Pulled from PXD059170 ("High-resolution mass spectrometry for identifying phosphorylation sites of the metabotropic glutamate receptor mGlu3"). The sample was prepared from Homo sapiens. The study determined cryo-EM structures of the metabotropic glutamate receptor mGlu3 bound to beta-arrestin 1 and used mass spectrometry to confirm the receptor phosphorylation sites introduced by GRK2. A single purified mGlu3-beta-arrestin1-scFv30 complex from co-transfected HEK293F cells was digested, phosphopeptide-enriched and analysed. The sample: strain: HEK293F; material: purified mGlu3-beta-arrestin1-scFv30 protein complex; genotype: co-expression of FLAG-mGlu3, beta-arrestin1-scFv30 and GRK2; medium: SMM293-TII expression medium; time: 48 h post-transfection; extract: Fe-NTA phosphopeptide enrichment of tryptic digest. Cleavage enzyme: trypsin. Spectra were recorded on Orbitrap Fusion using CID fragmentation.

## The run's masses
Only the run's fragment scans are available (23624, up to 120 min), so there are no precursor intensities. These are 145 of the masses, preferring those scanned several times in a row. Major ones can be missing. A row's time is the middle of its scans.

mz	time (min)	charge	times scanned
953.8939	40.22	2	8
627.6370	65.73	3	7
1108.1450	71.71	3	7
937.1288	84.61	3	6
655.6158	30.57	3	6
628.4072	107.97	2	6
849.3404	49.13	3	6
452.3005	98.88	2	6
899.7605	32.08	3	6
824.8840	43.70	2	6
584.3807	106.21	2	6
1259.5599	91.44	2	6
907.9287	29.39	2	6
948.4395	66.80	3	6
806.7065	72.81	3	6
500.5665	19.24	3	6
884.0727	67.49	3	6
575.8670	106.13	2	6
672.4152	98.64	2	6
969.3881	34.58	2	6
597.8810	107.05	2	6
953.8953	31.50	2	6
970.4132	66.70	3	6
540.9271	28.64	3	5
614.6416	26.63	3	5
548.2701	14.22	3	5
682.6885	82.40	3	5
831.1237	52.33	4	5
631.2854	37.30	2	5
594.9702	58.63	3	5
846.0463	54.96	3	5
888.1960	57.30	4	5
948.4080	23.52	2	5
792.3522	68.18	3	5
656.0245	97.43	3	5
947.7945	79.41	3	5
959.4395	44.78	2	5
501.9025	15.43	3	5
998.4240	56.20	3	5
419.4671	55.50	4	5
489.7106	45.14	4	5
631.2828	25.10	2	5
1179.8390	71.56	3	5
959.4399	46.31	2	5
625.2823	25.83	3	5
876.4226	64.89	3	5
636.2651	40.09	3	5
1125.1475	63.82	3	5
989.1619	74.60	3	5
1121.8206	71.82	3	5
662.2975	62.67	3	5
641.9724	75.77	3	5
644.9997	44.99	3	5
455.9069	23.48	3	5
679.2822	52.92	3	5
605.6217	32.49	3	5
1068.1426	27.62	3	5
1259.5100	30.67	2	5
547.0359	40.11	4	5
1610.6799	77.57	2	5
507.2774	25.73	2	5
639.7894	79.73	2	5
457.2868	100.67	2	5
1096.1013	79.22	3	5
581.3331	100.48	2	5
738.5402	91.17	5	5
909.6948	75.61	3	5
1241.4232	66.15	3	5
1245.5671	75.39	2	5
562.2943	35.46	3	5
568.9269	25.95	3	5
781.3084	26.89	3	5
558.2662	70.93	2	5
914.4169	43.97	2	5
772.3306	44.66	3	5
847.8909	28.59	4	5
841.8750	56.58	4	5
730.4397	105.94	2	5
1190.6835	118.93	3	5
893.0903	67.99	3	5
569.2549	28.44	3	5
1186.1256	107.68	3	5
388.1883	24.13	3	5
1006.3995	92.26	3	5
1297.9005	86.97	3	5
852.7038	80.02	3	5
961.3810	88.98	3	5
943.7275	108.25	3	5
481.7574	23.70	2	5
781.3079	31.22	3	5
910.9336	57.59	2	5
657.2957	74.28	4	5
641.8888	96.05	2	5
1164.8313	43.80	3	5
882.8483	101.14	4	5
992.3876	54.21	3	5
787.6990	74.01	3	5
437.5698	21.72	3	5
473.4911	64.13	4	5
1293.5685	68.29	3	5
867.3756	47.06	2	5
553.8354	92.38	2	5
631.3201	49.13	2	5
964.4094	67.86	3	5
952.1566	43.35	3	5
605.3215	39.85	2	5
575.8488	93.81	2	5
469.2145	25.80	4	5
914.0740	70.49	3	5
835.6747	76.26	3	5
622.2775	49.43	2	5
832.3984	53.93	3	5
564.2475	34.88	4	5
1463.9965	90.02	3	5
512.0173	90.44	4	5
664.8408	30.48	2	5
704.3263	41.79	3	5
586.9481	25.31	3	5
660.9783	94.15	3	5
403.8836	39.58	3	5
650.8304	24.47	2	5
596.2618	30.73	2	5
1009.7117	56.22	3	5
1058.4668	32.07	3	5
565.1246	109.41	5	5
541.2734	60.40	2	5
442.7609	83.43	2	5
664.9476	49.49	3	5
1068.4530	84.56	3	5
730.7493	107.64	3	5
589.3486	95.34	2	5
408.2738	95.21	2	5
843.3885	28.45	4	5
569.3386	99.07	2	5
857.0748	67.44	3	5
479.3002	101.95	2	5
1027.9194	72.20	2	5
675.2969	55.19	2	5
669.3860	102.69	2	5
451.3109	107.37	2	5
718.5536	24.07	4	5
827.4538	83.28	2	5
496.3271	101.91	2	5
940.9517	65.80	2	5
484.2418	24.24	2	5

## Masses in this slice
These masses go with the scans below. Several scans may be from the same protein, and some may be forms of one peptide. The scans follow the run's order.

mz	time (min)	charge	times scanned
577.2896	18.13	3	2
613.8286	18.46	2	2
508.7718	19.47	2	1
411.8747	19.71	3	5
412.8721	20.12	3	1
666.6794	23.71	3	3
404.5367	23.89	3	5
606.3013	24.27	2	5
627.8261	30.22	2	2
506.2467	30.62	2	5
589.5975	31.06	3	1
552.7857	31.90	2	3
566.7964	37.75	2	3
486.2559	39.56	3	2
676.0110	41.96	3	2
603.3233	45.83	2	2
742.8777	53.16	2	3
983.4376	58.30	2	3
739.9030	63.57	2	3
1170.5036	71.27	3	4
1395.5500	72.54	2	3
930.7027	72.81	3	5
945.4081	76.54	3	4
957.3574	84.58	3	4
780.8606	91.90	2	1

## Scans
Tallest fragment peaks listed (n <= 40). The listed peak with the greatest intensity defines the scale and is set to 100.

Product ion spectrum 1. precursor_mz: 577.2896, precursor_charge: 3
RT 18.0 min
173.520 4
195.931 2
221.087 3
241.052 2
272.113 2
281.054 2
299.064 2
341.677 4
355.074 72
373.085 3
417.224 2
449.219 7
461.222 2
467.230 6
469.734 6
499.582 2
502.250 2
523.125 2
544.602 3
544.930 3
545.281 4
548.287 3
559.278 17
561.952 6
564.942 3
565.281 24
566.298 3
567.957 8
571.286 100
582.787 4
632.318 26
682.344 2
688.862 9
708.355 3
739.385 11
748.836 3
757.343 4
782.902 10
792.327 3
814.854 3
Sequence: (fo)-HSTIVPENAAHQGANR, very likely, 85%; or another sequence or form, long shot, 15%
Protein: Endoribonuclease Dicer (DICER1, Q9UPY3)
Fragment ions: 417.224 y4 | 545.281 y5 | 682.344 y6 | 341.677 y6++ | 469.734 y9++ | 582.787 y11++ | 632.318 y12++ | 688.862 y13++ | 739.385 y14++ | 782.902 y15++ | 467.230 b4 | 566.298 b5 | 461.222 y9-NH3++ | 449.219 b4-H2O | 548.287 b5-H2O | 571.286 prec-H2O+++

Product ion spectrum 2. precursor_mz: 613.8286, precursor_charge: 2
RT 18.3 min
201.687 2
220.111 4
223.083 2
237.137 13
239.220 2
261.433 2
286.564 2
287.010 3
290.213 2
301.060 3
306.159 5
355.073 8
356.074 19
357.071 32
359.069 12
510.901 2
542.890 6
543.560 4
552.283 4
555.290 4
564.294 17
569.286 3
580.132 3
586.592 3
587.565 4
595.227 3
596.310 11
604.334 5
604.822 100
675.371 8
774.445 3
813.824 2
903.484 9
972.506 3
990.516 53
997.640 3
Sequence: VHSEVASLQEK, near certain, 99%
Protein: Acyl-coenzyme A thioesterase 9, mitochondrial (ACOT9, Q9Y305)
Fragment ions: 604.334 y5 | 675.371 y6 | 774.445 y7 | 903.484 y8 | 990.516 y9 | 564.294 y10++ | 237.137 b2 | 552.283 b5 | 972.506 y9-H2O | 555.290 y10-H2O++ | 306.159 b3-H2O | 604.822 prec-H2O++

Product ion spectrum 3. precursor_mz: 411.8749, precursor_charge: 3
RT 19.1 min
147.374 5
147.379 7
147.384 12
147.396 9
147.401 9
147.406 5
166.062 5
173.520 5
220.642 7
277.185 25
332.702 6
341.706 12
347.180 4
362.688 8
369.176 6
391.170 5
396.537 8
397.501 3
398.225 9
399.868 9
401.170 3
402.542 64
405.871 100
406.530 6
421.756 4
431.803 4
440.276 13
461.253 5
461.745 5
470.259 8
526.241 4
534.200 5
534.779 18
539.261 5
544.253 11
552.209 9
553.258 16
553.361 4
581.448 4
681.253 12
Sequence: (fo)-HEQEELHRK, very likely, 90%
Protein: Endoribonuclease Dicer (DICER1, Q9UPY3)
Fragment ions: 440.276 y3 | 220.642 y3++ | 553.361 y4 | 277.185 y4++ | 341.706 y5++ | 470.259 y7++ | 534.779 y8++ | 166.062 b1 | 552.209 b4 | 681.253 b5 | 544.253 b8++ | 332.702 y5-H2O++ | 461.253 y7-H2O++ | 461.745 y7-NH3++ | 534.200 b4-H2O | 405.871 prec-H2O+++

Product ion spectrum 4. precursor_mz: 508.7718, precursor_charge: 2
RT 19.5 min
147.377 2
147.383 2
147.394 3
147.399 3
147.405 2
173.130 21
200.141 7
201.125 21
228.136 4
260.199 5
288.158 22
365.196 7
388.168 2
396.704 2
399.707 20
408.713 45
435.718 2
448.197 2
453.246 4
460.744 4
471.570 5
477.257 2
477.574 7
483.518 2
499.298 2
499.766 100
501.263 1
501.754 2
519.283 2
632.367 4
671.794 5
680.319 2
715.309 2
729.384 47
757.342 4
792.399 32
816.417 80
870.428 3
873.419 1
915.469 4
Sequence: SLSPEQDIK, toss-up, 60%; or another sequence or form, toss-up, 40%
Protein: Acyl-coenzyme A thioesterase 9, mitochondrial (ACOT9, Q9Y305), if the peptide is right
Fragment ions: 260.199 y2 | 729.384 y6 | 365.196 y6++ | 816.417 y7 | 408.713 y7++ | 201.125 b2 | 288.158 b3 | 757.342 b7 | 870.428 b8 | 399.707 y7-H2O++ | 173.130 a2 | 499.766 prec-H2O++

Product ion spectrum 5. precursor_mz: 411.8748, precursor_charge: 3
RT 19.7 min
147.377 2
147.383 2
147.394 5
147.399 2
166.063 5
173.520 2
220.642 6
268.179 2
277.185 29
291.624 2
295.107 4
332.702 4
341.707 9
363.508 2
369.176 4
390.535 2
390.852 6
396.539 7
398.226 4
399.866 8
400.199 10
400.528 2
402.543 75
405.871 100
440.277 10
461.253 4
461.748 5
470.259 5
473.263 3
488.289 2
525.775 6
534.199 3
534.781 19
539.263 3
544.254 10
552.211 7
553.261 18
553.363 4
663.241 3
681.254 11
Same precursor as scan 3. Shared peaks include scan 3's b8++, y3, y3++, y4, y4++, y5++, y7++ and y8++.
Sequence: (fo)-HEQEELHRK, very likely, 90%
Protein: Endoribonuclease Dicer (DICER1, Q9UPY3)
Fragment ions: 440.277 y3 | 220.642 y3++ | 553.363 y4 | 277.185 y4++ | 341.707 y5++ | 470.259 y7++ | 534.781 y8++ | 166.063 b1 | 295.107 b2 | 552.211 b4 | 681.254 b5 | 544.254 b8++ | 332.702 y5-H2O++ | 461.253 y7-H2O++ | 461.748 y7-NH3++ | 525.775 y8-H2O++ | 534.199 b4-H2O | 663.241 b5-H2O | 405.871 prec-H2O+++

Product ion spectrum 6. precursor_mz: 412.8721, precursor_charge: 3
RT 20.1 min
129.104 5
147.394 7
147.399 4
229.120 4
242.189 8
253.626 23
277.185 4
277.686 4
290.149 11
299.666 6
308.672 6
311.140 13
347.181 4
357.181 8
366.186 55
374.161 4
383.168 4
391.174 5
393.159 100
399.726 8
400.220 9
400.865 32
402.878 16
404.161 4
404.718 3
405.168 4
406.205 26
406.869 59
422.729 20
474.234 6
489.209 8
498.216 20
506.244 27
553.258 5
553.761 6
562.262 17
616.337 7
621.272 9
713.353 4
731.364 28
Sequence: LKTEGSDLCDR, near certain, 99%
Protein: Dolichyl-diphosphooligosaccharide--protein glycosyltransferase subunit 1 (RPN1, P04843)
Fragment ions: 290.149 y2 | 393.159 y3 | 506.244 y4 | 253.626 y4++ | 621.272 y5 | 311.140 y5++ | 383.168 y7++ | 498.216 y9++ | 562.262 y10++ | 242.189 b2 | 616.337 b6 | 308.672 b6++ | 731.364 b7 | 366.186 b7++ | 422.729 b8++ | 474.234 b9++ | 374.161 y7-H2O++ | 553.258 y10-H2O++ | 299.666 b6-H2O++ | 713.353 b7-H2O | 357.181 b7-H2O++ | 406.869 prec-H2O+++ | 229.120 internal-DL | 553.761 y10-H2O++ isotope

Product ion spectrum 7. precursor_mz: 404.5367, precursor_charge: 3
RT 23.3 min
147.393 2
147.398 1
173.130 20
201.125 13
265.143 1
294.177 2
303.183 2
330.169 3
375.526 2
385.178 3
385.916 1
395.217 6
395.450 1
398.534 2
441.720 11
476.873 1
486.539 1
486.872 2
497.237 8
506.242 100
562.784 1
Sequence: SLEICHPQER, near certain, 99%
Protein: Acyl-coenzyme A thioesterase 9, mitochondrial (ACOT9, Q9Y305)
Fragment ions: 265.143 y4++ | 385.178 y6++ | 441.720 y7++ | 506.242 y8++ | 562.784 y9++ | 375.526 y9+++ | 201.125 b2 | 330.169 b3 | 497.237 y8-H2O++ | 173.130 a2 | 398.534 prec-H2O+++

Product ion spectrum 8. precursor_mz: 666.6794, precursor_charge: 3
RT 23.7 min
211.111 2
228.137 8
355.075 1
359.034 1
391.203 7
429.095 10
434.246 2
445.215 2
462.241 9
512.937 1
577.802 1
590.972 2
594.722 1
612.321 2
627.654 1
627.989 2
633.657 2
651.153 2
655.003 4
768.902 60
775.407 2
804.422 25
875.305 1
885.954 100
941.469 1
Sequence: VQYAPERPGPQPTAETTR, very likely, 90%
Protein: Beta-arrestin-1 (ARRB1, P49407)
Fragment ions: 775.407 y7 | 577.802 y11++ | 768.902 y14++ | 804.422 y15++ | 885.954 y16++ | 590.972 y16+++ | 633.657 y17+++ | 228.137 b2 | 391.203 b3 | 462.241 b4 | 612.321 b11++ | 941.469 y17-NH3++ | 211.111 b2-NH3 | 445.215 b4-NH3 | 434.246 a4

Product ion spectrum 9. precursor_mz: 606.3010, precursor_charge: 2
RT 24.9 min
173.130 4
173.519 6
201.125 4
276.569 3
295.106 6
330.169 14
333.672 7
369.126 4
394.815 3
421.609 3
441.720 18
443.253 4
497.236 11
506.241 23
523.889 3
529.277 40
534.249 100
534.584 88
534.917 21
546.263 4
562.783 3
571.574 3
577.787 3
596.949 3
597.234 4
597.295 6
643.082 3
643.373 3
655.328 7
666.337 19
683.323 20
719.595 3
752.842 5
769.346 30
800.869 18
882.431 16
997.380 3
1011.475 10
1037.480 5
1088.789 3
The same neutral mass as scan 7, in a different charge state, but 2 min later. The peaks in common include scan 7's b2, b3, y7++, y8++ and y9++.
Sequence: SLEICHPQER, near certain, 99%
Protein: Acyl-coenzyme A thioesterase 9, mitochondrial (ACOT9, Q9Y305)
Fragment ions: 529.277 y4 | 666.337 y5 | 333.672 y5++ | 769.346 y6 | 882.431 y7 | 441.720 y7++ | 1011.475 y8 | 506.241 y8++ | 562.783 y9++ | 201.125 b2 | 330.169 b3 | 443.253 b4 | 546.263 b5 | 683.323 b6 | 1037.480 b9 | 497.236 y8-H2O++ | 173.130 a2 | 655.328 a6 | 597.295 prec-H2O++

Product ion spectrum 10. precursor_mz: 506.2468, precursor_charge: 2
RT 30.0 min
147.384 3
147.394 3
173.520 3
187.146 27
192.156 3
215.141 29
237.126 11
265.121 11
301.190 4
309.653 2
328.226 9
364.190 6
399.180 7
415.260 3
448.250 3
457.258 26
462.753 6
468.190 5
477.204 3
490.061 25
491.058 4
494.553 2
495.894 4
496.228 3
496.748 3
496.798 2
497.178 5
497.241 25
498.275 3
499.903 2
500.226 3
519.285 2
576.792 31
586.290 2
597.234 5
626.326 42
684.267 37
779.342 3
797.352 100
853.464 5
Sequence: TLLSES(ph)PGK, near certain, 99%
Protein: Endoribonuclease Dicer (DICER1, Q9UPY3)
Fragment ions: 301.190 y3 | 468.190 y4 | 597.234 y5 | 684.267 y6 | 797.352 y7 | 399.180 y7++ | 215.141 b2 | 328.226 b3 | 415.260 b4 | 586.290 y6-H3PO4 | 779.342 y7-H2O | 187.146 a2 | 457.258 prec-H3PO4++ | 497.241 prec-H2O++

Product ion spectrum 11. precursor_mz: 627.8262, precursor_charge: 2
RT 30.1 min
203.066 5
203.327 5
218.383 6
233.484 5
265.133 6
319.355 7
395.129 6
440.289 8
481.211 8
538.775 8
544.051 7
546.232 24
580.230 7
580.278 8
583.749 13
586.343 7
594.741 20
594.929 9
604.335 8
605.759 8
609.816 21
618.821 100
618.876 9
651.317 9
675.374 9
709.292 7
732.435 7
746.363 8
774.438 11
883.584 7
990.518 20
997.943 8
Sequence: (fo)-VHSEVASLQEK, long shot, 35%; or another sequence or form, likely, 65%
Protein: Acyl-coenzyme A thioesterase 9, mitochondrial (ACOT9, Q9Y305), if the peptide is right
Fragment ions: 604.335 y5 | 675.374 y6 | 774.438 y7 | 990.518 y9 | 265.133 b2 | 481.211 b4 | 580.278 b5 | 651.317 b6 | 618.821 prec-H2O++

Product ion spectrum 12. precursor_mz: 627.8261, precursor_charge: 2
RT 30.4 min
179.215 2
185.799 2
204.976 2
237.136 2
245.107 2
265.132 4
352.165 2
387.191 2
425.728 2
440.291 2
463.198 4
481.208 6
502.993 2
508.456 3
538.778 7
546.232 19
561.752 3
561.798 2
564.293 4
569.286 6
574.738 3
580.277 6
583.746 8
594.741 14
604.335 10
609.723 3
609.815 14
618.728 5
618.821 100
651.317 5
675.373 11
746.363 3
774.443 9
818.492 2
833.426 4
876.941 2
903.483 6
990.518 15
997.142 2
Against scan 2, the neutral mass is about 27.99 Da heavier. Recurring here: that scan's y5, y6, y7, y8, y9 and y10++. Shifted by that mass: that scan's b2 to 265.132, b5 to 580.277.
Sequence: (fo)-VHSEVASLQEK, very likely, 90%
Protein: Acyl-coenzyme A thioesterase 9, mitochondrial (ACOT9, Q9Y305)
Fragment ions: 604.335 y5 | 675.373 y6 | 774.443 y7 | 903.483 y8 | 990.518 y9 | 564.293 y10++ | 265.132 b2 | 352.165 b3 | 481.208 b4 | 580.277 b5 | 651.317 b6 | 387.191 y3-NH3 | 463.198 b4-H2O | 833.426 b8-H2O | 237.136 a2 | 618.821 prec-H2O++

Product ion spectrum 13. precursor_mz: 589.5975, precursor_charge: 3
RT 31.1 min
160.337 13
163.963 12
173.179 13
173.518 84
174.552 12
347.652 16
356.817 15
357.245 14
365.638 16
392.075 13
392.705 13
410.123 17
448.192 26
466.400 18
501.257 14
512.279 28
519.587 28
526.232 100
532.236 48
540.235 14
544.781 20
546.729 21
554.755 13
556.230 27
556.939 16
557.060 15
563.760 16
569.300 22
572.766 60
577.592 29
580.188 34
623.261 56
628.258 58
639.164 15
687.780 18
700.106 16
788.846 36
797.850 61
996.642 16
Sequence: ATPELGSSENSASS(ph)PPR, likely, 70%; or ATPELGSSENSAS(ph)SPPR, long shot, 20%
The doubt is over which residue is modified.
Protein: Fanconi anemia group J protein (BRIP1, Q9BX63)
Fragment ions under the best match: 623.261 y5 | 347.652 y6++ | 448.192 y8++ | 556.230 y10++ | 628.258 y12++ | 797.850 y15++ | 532.236 y15+++ | 512.279 b5 | 569.300 b6 | 788.846 y15-H2O++ | 556.939 prec-H3PO4+++

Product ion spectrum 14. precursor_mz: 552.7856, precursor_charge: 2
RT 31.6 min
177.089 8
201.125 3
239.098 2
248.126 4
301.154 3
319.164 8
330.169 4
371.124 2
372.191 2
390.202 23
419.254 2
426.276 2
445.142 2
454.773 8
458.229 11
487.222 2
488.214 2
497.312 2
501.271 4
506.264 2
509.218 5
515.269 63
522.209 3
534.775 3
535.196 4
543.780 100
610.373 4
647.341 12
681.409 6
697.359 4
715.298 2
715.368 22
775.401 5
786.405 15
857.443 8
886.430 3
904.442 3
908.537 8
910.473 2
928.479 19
Sequence: TVEGAGSIAAATG, near certain, 99%
Protein: Alpha-synuclein (SNCA, P37840)
Fragment ions: 177.089 y2 | 248.126 y3 | 319.164 y4 | 390.202 y5 | 647.341 y8 | 775.401 y10 | 904.442 y11 | 201.125 b2 | 330.169 b3 | 458.229 b5 | 715.368 b8 | 786.405 b9 | 857.443 b10 | 928.479 b11 | 301.154 y4-H2O | 372.191 y5-H2O | 886.430 y11-H2O | 697.359 b8-H2O | 910.473 b11-H2O | 543.780 prec-H2O++

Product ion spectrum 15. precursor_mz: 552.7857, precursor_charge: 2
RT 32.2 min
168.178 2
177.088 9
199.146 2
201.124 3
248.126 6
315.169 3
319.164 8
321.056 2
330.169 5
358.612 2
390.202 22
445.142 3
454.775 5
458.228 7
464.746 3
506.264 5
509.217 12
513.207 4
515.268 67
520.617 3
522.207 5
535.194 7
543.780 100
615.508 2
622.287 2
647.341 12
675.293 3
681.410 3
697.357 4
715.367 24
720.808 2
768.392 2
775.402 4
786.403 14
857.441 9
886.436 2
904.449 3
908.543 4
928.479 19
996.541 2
The same precursor as scan 14. The peaks in common include that scan's b11, y2, y3, y4, y5, y8, y10 and y11.
Sequence: TVEGAGSIAAATG, near certain, 99%
Protein: Alpha-synuclein (SNCA, P37840)
Fragment ions: 177.088 y2 | 248.126 y3 | 319.164 y4 | 390.202 y5 | 647.341 y8 | 775.402 y10 | 904.449 y11 | 201.124 b2 | 330.169 b3 | 458.228 b5 | 715.367 b8 | 786.403 b9 | 857.441 b10 | 928.479 b11 | 886.436 y11-H2O | 697.357 b8-H2O | 768.392 b9-H2O | 543.780 prec-H2O++ | 315.169 internal-AAAT

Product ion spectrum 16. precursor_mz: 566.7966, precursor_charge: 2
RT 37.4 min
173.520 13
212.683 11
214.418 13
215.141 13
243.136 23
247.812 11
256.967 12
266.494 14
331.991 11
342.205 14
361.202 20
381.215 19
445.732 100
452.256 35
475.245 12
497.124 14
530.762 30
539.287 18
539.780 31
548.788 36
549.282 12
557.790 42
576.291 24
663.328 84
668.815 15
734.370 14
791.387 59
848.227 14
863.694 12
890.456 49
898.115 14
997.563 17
Sequence: EIVGASTNWR, near certain, 99%
Protein: Acyl-coenzyme A thioesterase 9, mitochondrial (ACOT9, Q9Y305)
Fragment ions: 361.202 y2 | 475.245 y3 | 576.291 y4 | 663.328 y5 | 734.370 y6 | 791.387 y7 | 890.456 y8 | 445.732 y8++ | 243.136 b2 | 342.205 b3 | 381.215 b4-H2O | 452.256 b5-H2O | 539.287 b6-H2O | 215.141 a2 | 557.790 prec-H2O++

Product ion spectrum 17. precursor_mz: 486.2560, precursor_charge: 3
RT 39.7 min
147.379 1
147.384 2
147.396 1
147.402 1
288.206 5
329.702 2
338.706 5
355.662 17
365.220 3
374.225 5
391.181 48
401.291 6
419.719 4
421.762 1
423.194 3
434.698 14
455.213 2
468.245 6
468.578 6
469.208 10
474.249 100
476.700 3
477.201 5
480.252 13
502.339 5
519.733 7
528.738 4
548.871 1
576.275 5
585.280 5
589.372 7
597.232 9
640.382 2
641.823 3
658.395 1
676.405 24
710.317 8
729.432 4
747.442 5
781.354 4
Sequence: HEDTNLASSTLLR, likely, 70%; or HEDTNLASSTIIR, long shot, 30%
These differ only by I and L, which have the same mass.
Protein: Beta-arrestin-1 (ARRB1, P49407) (or a close relative)
Fragment ions under the best match: 288.206 y2 | 401.291 y3 | 502.339 y4 | 589.372 y5 | 676.405 y6 | 338.706 y6++ | 747.442 y7 | 374.225 y7++ | 597.232 b5 | 710.317 b6 | 355.662 b6++ | 781.354 b7 | 391.181 b7++ | 434.698 b8++ | 528.738 b10++ | 585.280 b11++ | 641.823 b12++ | 658.395 y6-H2O | 329.702 y6-H2O++ | 729.432 y7-H2O | 365.220 y7-H2O++ | 421.762 y8-H2O++ | 469.208 b9-H2O++ | 519.733 b10-H2O++ | 576.275 b11-H2O++ | 480.252 prec-H2O+++

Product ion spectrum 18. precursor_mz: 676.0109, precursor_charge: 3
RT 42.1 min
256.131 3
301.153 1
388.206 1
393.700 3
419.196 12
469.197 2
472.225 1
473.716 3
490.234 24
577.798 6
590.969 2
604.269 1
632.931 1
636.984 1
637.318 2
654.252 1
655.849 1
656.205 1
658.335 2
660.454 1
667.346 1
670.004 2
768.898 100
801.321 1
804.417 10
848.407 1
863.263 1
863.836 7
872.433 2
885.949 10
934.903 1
Sequence: (fo)-VQYAPERPGPQPTAETTR, long shot, 35%; or another sequence or form, likely, 65%
Protein: Beta-arrestin-1 (ARRB1, P49407), if the peptide is right
Fragment ions: 388.206 y7++ | 577.798 y11++ | 655.849 y12++ | 768.898 y14++ | 804.417 y15++ | 885.949 y16++ | 590.969 y16+++ | 256.131 b2 | 419.196 b3 | 490.234 b4 | 872.433 b7 | 472.225 b4-H2O | 670.004 prec-H2O+++

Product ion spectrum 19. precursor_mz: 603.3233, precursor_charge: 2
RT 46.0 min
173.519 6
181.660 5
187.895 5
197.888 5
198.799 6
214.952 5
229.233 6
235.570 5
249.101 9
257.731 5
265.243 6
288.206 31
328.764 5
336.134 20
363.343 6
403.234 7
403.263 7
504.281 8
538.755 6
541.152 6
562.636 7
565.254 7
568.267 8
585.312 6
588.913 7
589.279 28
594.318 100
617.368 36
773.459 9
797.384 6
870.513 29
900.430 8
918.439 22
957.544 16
Sequence: (pyro)-QHSPGVLTDLR, near certain, 99%
Protein: Endoribonuclease Dicer (DICER1, Q9UPY3)
Fragment ions: 288.206 y2 | 403.234 y3 | 504.281 y4 | 617.368 y5 | 773.459 y7 | 870.513 y8 | 957.544 y9 | 249.101 b2 | 336.134 b3 | 589.279 b6 | 918.439 b9 | 900.430 b9-H2O | 594.318 prec-H2O++

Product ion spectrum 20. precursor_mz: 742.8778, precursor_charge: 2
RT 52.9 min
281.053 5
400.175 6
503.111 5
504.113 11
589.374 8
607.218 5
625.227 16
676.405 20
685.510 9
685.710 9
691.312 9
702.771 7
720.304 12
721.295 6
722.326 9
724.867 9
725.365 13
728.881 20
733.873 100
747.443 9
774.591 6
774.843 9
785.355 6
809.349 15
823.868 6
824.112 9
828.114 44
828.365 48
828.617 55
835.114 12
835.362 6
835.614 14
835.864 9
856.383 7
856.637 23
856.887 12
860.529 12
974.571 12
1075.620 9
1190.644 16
Sequence: (fo)-HEDTNLASSTLLR, very likely, 85%; or another sequence or form, long shot, 15%
Protein: Beta-arrestin-1 (ARRB1, P49407) (or a close relative)
Fragment ions: 589.374 y5 | 676.405 y6 | 747.443 y7 | 860.529 y8 | 974.571 y9 | 1075.620 y10 | 1190.644 y11 | 625.227 b5 | 809.349 b7 | 607.218 b5-H2O | 720.304 b6-H2O | 733.873 prec-H2O++

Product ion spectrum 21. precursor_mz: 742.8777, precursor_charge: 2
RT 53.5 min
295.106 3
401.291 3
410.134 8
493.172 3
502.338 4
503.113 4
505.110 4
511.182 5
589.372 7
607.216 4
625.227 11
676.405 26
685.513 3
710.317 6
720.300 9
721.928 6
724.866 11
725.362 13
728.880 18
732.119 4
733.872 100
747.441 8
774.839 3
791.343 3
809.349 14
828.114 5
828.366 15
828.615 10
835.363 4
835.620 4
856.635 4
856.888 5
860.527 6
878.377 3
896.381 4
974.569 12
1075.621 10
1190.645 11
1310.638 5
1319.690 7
The same precursor as scan 20. Recurring here: that scan's b7, y5, y6, y7, y8, y9, y10 and y11.
Sequence: (fo)-HEDTNLASSTLLR, very likely, 90%
Protein: Beta-arrestin-1 (ARRB1, P49407) (or a close relative)
Fragment ions: 401.291 y3 | 502.338 y4 | 589.372 y5 | 676.405 y6 | 747.441 y7 | 860.527 y8 | 974.569 y9 | 1075.621 y10 | 1190.645 y11 | 1319.690 y12 | 295.106 b2 | 410.134 b3 | 511.182 b4 | 625.227 b5 | 809.349 b7 | 896.381 b8 | 1310.638 b12 | 493.172 b4-H2O | 607.216 b5-H2O | 720.300 b6-H2O | 791.343 b7-H2O | 878.377 b8-H2O | 733.872 prec-H2O++

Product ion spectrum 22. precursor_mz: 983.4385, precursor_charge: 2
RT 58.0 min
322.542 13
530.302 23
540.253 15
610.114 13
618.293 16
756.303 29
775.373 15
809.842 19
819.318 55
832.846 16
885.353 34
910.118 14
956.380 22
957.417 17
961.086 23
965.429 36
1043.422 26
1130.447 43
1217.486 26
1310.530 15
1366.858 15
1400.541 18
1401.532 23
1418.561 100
Sequence: SFISISNSSSAENDNYCK, very likely, 90%
Protein: Endoribonuclease Dicer (DICER1, Q9UPY3)
Fragment ions: 756.303 y6 | 885.353 y7 | 956.380 y8 | 1043.422 y9 | 1130.447 y10 | 1217.486 y11 | 1418.561 y13 | 809.842 y15++ | 1400.541 y13-H2O | 1401.532 y13-NH3 | 530.302 b5-H2O

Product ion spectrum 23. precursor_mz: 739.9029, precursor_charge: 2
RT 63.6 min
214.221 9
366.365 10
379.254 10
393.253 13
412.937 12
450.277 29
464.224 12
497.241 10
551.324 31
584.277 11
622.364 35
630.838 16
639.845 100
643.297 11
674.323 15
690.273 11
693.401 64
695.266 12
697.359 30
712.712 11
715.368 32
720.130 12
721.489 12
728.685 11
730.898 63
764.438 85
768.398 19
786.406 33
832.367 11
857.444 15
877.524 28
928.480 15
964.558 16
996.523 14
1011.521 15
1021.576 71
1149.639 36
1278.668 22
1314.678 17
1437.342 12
Relative to scan 15, the neutral mass is about 374.23 Da heavier. Shared peaks include scan 15's b8, b9, b10 and b11. Shifted by that mass: that scan's y2 to 551.324 (y5 here), y3 to 622.364 (y6 here), y4 to 693.401 (y7 here), y5 to 764.438 (y8 here), y8 to 1021.576 (y11 here).
Sequence: TVEGAGSIAAATGFVK, near certain, 99%
Protein: Alpha-synuclein (SNCA, P37840)
Fragment ions: 393.253 y3 | 450.277 y4 | 551.324 y5 | 622.364 y6 | 693.401 y7 | 764.438 y8 | 877.524 y9 | 964.558 y10 | 1021.576 y11 | 1149.639 y13 | 639.845 y14++ | 715.368 b8 | 786.406 b9 | 857.444 b10 | 928.480 b11 | 630.838 y14-H2O++ | 497.241 b6-H2O | 584.277 b7-H2O | 697.359 b8-H2O | 768.398 b9-H2O | 1011.521 b12-H2O | 1314.678 b15-H2O | 730.898 prec-H2O++

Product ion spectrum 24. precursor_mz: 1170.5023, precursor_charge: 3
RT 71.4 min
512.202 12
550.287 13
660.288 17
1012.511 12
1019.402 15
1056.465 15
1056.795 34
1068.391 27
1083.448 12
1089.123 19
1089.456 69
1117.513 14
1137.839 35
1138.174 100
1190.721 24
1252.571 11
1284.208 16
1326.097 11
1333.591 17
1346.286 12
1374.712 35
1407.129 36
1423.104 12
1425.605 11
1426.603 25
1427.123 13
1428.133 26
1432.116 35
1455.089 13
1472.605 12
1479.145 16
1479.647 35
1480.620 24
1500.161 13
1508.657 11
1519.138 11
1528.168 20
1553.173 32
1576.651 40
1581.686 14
Sequence: MLPHAPGVQMQAIPEDAVHEDS(ph)GDEDGEDPDK, toss-up, 60%; or another sequence or form, toss-up, 40%
Protein: Histone deacetylase 2 (HDAC2, Q92769), if the peptide is right
Fragment ions: 660.288 y6 | 1068.391 y19++ | 1480.620 y27++ | 1089.123 y30+++ | 550.287 b5 | 1374.712 b13 | 1425.605 b26++ | 1019.402 y19-H3PO4++ | 1137.839 prec-H3PO4+++ | 1089.456 y30+++ isotope | 1138.174 prec-H3PO4+++ isotope

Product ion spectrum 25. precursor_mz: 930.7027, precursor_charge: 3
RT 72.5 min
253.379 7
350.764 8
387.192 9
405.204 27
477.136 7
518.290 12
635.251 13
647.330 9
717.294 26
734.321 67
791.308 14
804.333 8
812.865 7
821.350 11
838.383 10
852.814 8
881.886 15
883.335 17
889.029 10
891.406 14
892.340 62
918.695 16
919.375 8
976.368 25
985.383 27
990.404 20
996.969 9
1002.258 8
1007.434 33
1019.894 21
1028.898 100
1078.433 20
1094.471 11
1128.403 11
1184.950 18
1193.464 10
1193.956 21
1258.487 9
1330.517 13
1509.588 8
Sequence: NQDNYVSWSDSEDDDEDEEIEEK, very likely, 90%
Protein: Endoribonuclease Dicer (DICER1, Q9UPY3)
Fragment ions: 405.204 y3 | 518.290 y4 | 647.330 y5 | 891.406 y7 | 791.308 y13++ | 892.340 y15++ | 985.383 y16++ | 1028.898 y17++ | 1078.433 y18++ | 635.251 b5 | 734.321 b6 | 821.350 b7 | 1007.434 b8 | 1094.471 b9 | 387.192 y3-H2O | 883.335 y15-H2O++ | 976.368 y16-H2O++ | 1019.894 y17-H2O++ | 717.294 b6-NH3 | 804.333 b7-NH3 | 990.404 b8-NH3

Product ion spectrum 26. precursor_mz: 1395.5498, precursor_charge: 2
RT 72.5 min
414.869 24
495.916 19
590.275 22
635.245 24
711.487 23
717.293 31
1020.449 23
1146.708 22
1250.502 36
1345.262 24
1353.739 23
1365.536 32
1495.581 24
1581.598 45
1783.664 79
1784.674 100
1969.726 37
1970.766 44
Sequence: NQDNYVSWSDSEDDDEDEEIEEK, very likely, 90%
Protein: Endoribonuclease Dicer (DICER1, Q9UPY3)
Fragment ions: 1020.449 y8 | 1250.502 y10 | 1365.536 y11 | 1581.598 y13 | 1783.664 y15 | 1969.726 y16 | 635.245 b5 | 717.293 b6-NH3 | 1784.674 y15 isotope

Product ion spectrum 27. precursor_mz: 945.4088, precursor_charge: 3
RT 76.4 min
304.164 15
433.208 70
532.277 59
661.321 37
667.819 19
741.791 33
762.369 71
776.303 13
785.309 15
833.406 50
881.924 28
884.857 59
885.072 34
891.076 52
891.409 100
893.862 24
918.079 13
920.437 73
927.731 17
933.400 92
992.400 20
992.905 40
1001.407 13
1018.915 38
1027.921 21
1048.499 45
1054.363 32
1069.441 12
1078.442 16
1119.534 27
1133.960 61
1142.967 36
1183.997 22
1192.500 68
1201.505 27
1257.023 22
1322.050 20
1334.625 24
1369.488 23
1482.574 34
Sequence: none found

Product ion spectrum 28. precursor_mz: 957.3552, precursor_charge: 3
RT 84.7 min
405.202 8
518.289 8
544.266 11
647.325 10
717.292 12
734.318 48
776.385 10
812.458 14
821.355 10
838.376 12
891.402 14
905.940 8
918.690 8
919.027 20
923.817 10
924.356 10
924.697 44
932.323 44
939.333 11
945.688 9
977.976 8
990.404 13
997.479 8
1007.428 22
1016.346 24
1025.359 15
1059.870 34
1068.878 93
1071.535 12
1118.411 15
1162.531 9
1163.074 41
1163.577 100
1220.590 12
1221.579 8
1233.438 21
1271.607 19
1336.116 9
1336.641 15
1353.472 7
Compared with scan 25, the neutral mass is about 79.96 Da heavier. Recurring here: scan 25's b6, b7, b8, y3, y4, y5 and y7. Moved by the same mass, divided by the ion's charge: that scan's y15++ to 932.323, y16++ to 1025.359, y17++ to 1068.878, y18++ to 1118.411.
Sequence: NQDNYVSWSDS(ph)EDDDEDEEIEEK, likely, 80%; or NQDNYVSWS(ph)DSEDDDEDEEIEEK, long shot, 10%
The doubt is over which residue is modified.
Protein: Endoribonuclease Dicer (DICER1, Q9UPY3)
Fragment ions under the best match: 405.202 y3 | 518.289 y4 | 647.325 y5 | 891.402 y7 | 932.323 y15++ | 1025.359 y16++ | 1068.878 y17++ | 1118.411 y18++ | 734.318 b6 | 821.355 b7 | 1007.428 b8 | 923.817 y15-NH3++ | 1016.346 y16-H2O++ | 1059.870 y17-H2O++ | 717.292 b6-NH3 | 990.404 b8-NH3 | 924.697 prec-H3PO4+++

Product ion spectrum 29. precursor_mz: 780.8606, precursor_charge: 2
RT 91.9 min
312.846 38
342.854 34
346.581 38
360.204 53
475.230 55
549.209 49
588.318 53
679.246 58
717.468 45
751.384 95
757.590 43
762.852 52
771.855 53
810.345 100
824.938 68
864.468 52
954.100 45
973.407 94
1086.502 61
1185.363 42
Sequence: (fo)-TYGESMLYLDGQR, long shot, 35%; or another sequence or form, likely, 65%
Protein: Acyl-coenzyme A thioesterase 9, mitochondrial (ACOT9, Q9Y305), if the peptide is right
Fragment ions: 360.204 y3 | 475.230 y4 | 588.318 y5 | 751.384 y6 | 864.468 y7 | 810.345 b7 | 973.407 b8 | 1086.502 b9 | 679.246 b6-H2O | 771.855 prec-H2O++

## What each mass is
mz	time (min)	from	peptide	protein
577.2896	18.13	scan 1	(fo)-HSTIVPENAAHQGANR	DICER1
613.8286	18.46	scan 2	VHSEVASLQEK	ACOT9
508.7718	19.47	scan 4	SLSPEQDIK (uncertain)	ACOT9, if the peptide is right
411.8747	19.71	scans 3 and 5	(fo)-HEQEELHRK	DICER1
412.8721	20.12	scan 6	LKTEGSDLCDR	RPN1
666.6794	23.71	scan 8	VQYAPERPGPQPTAETTR	ARRB1
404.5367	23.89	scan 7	SLEICHPQER	ACOT9
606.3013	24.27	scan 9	SLEICHPQER	ACOT9
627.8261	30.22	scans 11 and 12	(fo)-VHSEVASLQEK	ACOT9
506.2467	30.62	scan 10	TLLSES(ph)PGK	DICER1
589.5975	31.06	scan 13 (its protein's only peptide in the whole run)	ATPELGSSENSASS(ph)PPR (site uncertain)	BRIP1 (rests on one peptide)
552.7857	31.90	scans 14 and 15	TVEGAGSIAAATG	SNCA
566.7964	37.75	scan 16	EIVGASTNWR	ACOT9
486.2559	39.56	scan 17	HEDTNLASSTLLR (I or L uncertain)	ARRB1 (or a close relative)
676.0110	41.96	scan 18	(fo)-VQYAPERPGPQPTAETTR (only a guess)	ARRB1, if the peptide is right
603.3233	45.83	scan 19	(pyro)-QHSPGVLTDLR	DICER1
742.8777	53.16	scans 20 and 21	(fo)-HEDTNLASSTLLR	ARRB1 (or a close relative)
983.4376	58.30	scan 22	SFISISNSSSAENDNYCK	DICER1
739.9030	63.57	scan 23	TVEGAGSIAAATGFVK	SNCA
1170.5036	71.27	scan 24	MLPHAPGVQMQAIPEDAVHEDS(ph)GDEDGEDPDK (uncertain)	HDAC2, if the peptide is right
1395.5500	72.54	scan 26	NQDNYVSWSDSEDDDEDEEIEEK	DICER1
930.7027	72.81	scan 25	NQDNYVSWSDSEDDDEDEEIEEK	DICER1
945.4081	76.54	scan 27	no label	-
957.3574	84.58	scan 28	NQDNYVSWSDS(ph)EDDDEDEEIEEK (site uncertain)	DICER1
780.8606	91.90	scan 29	(fo)-TYGESMLYLDGQR (only a guess)	ACOT9, if the peptide is right

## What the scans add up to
- Scans 1, 3, 5, 10, 19, 22, 25, 26 and 28: 6 peptides of Endoribonuclease Dicer (DICER1, Q9UPY3). These scans cover residues 335-343, 405-427, 1106-1139, 1155-1163 and 1726-1736 of its 1922 residues.
- Scans 2, 7, 9, 12 and 16: 3 peptides of Acyl-coenzyme A thioesterase 9, mitochondrial (ACOT9, Q9Y305). These scans cover residues 46-55, 295-304 and 373-383 of its 439 residues. Scans 4, 11 and 29 may belong here too.
- Scans 8, 17, 20 and 21: 2 peptides of Beta-arrestin-1 (ARRB1, P49407). These scans cover residues 171-188 and 295-307 of its 418 residues. 1 of the peptides could also come from a close relative. Scan 18 may belong here too.
- Scans 14, 15 and 23: 2 peptides of Alpha-synuclein (SNCA, P37840). These scans cover residues 81-96 of its 140 residues.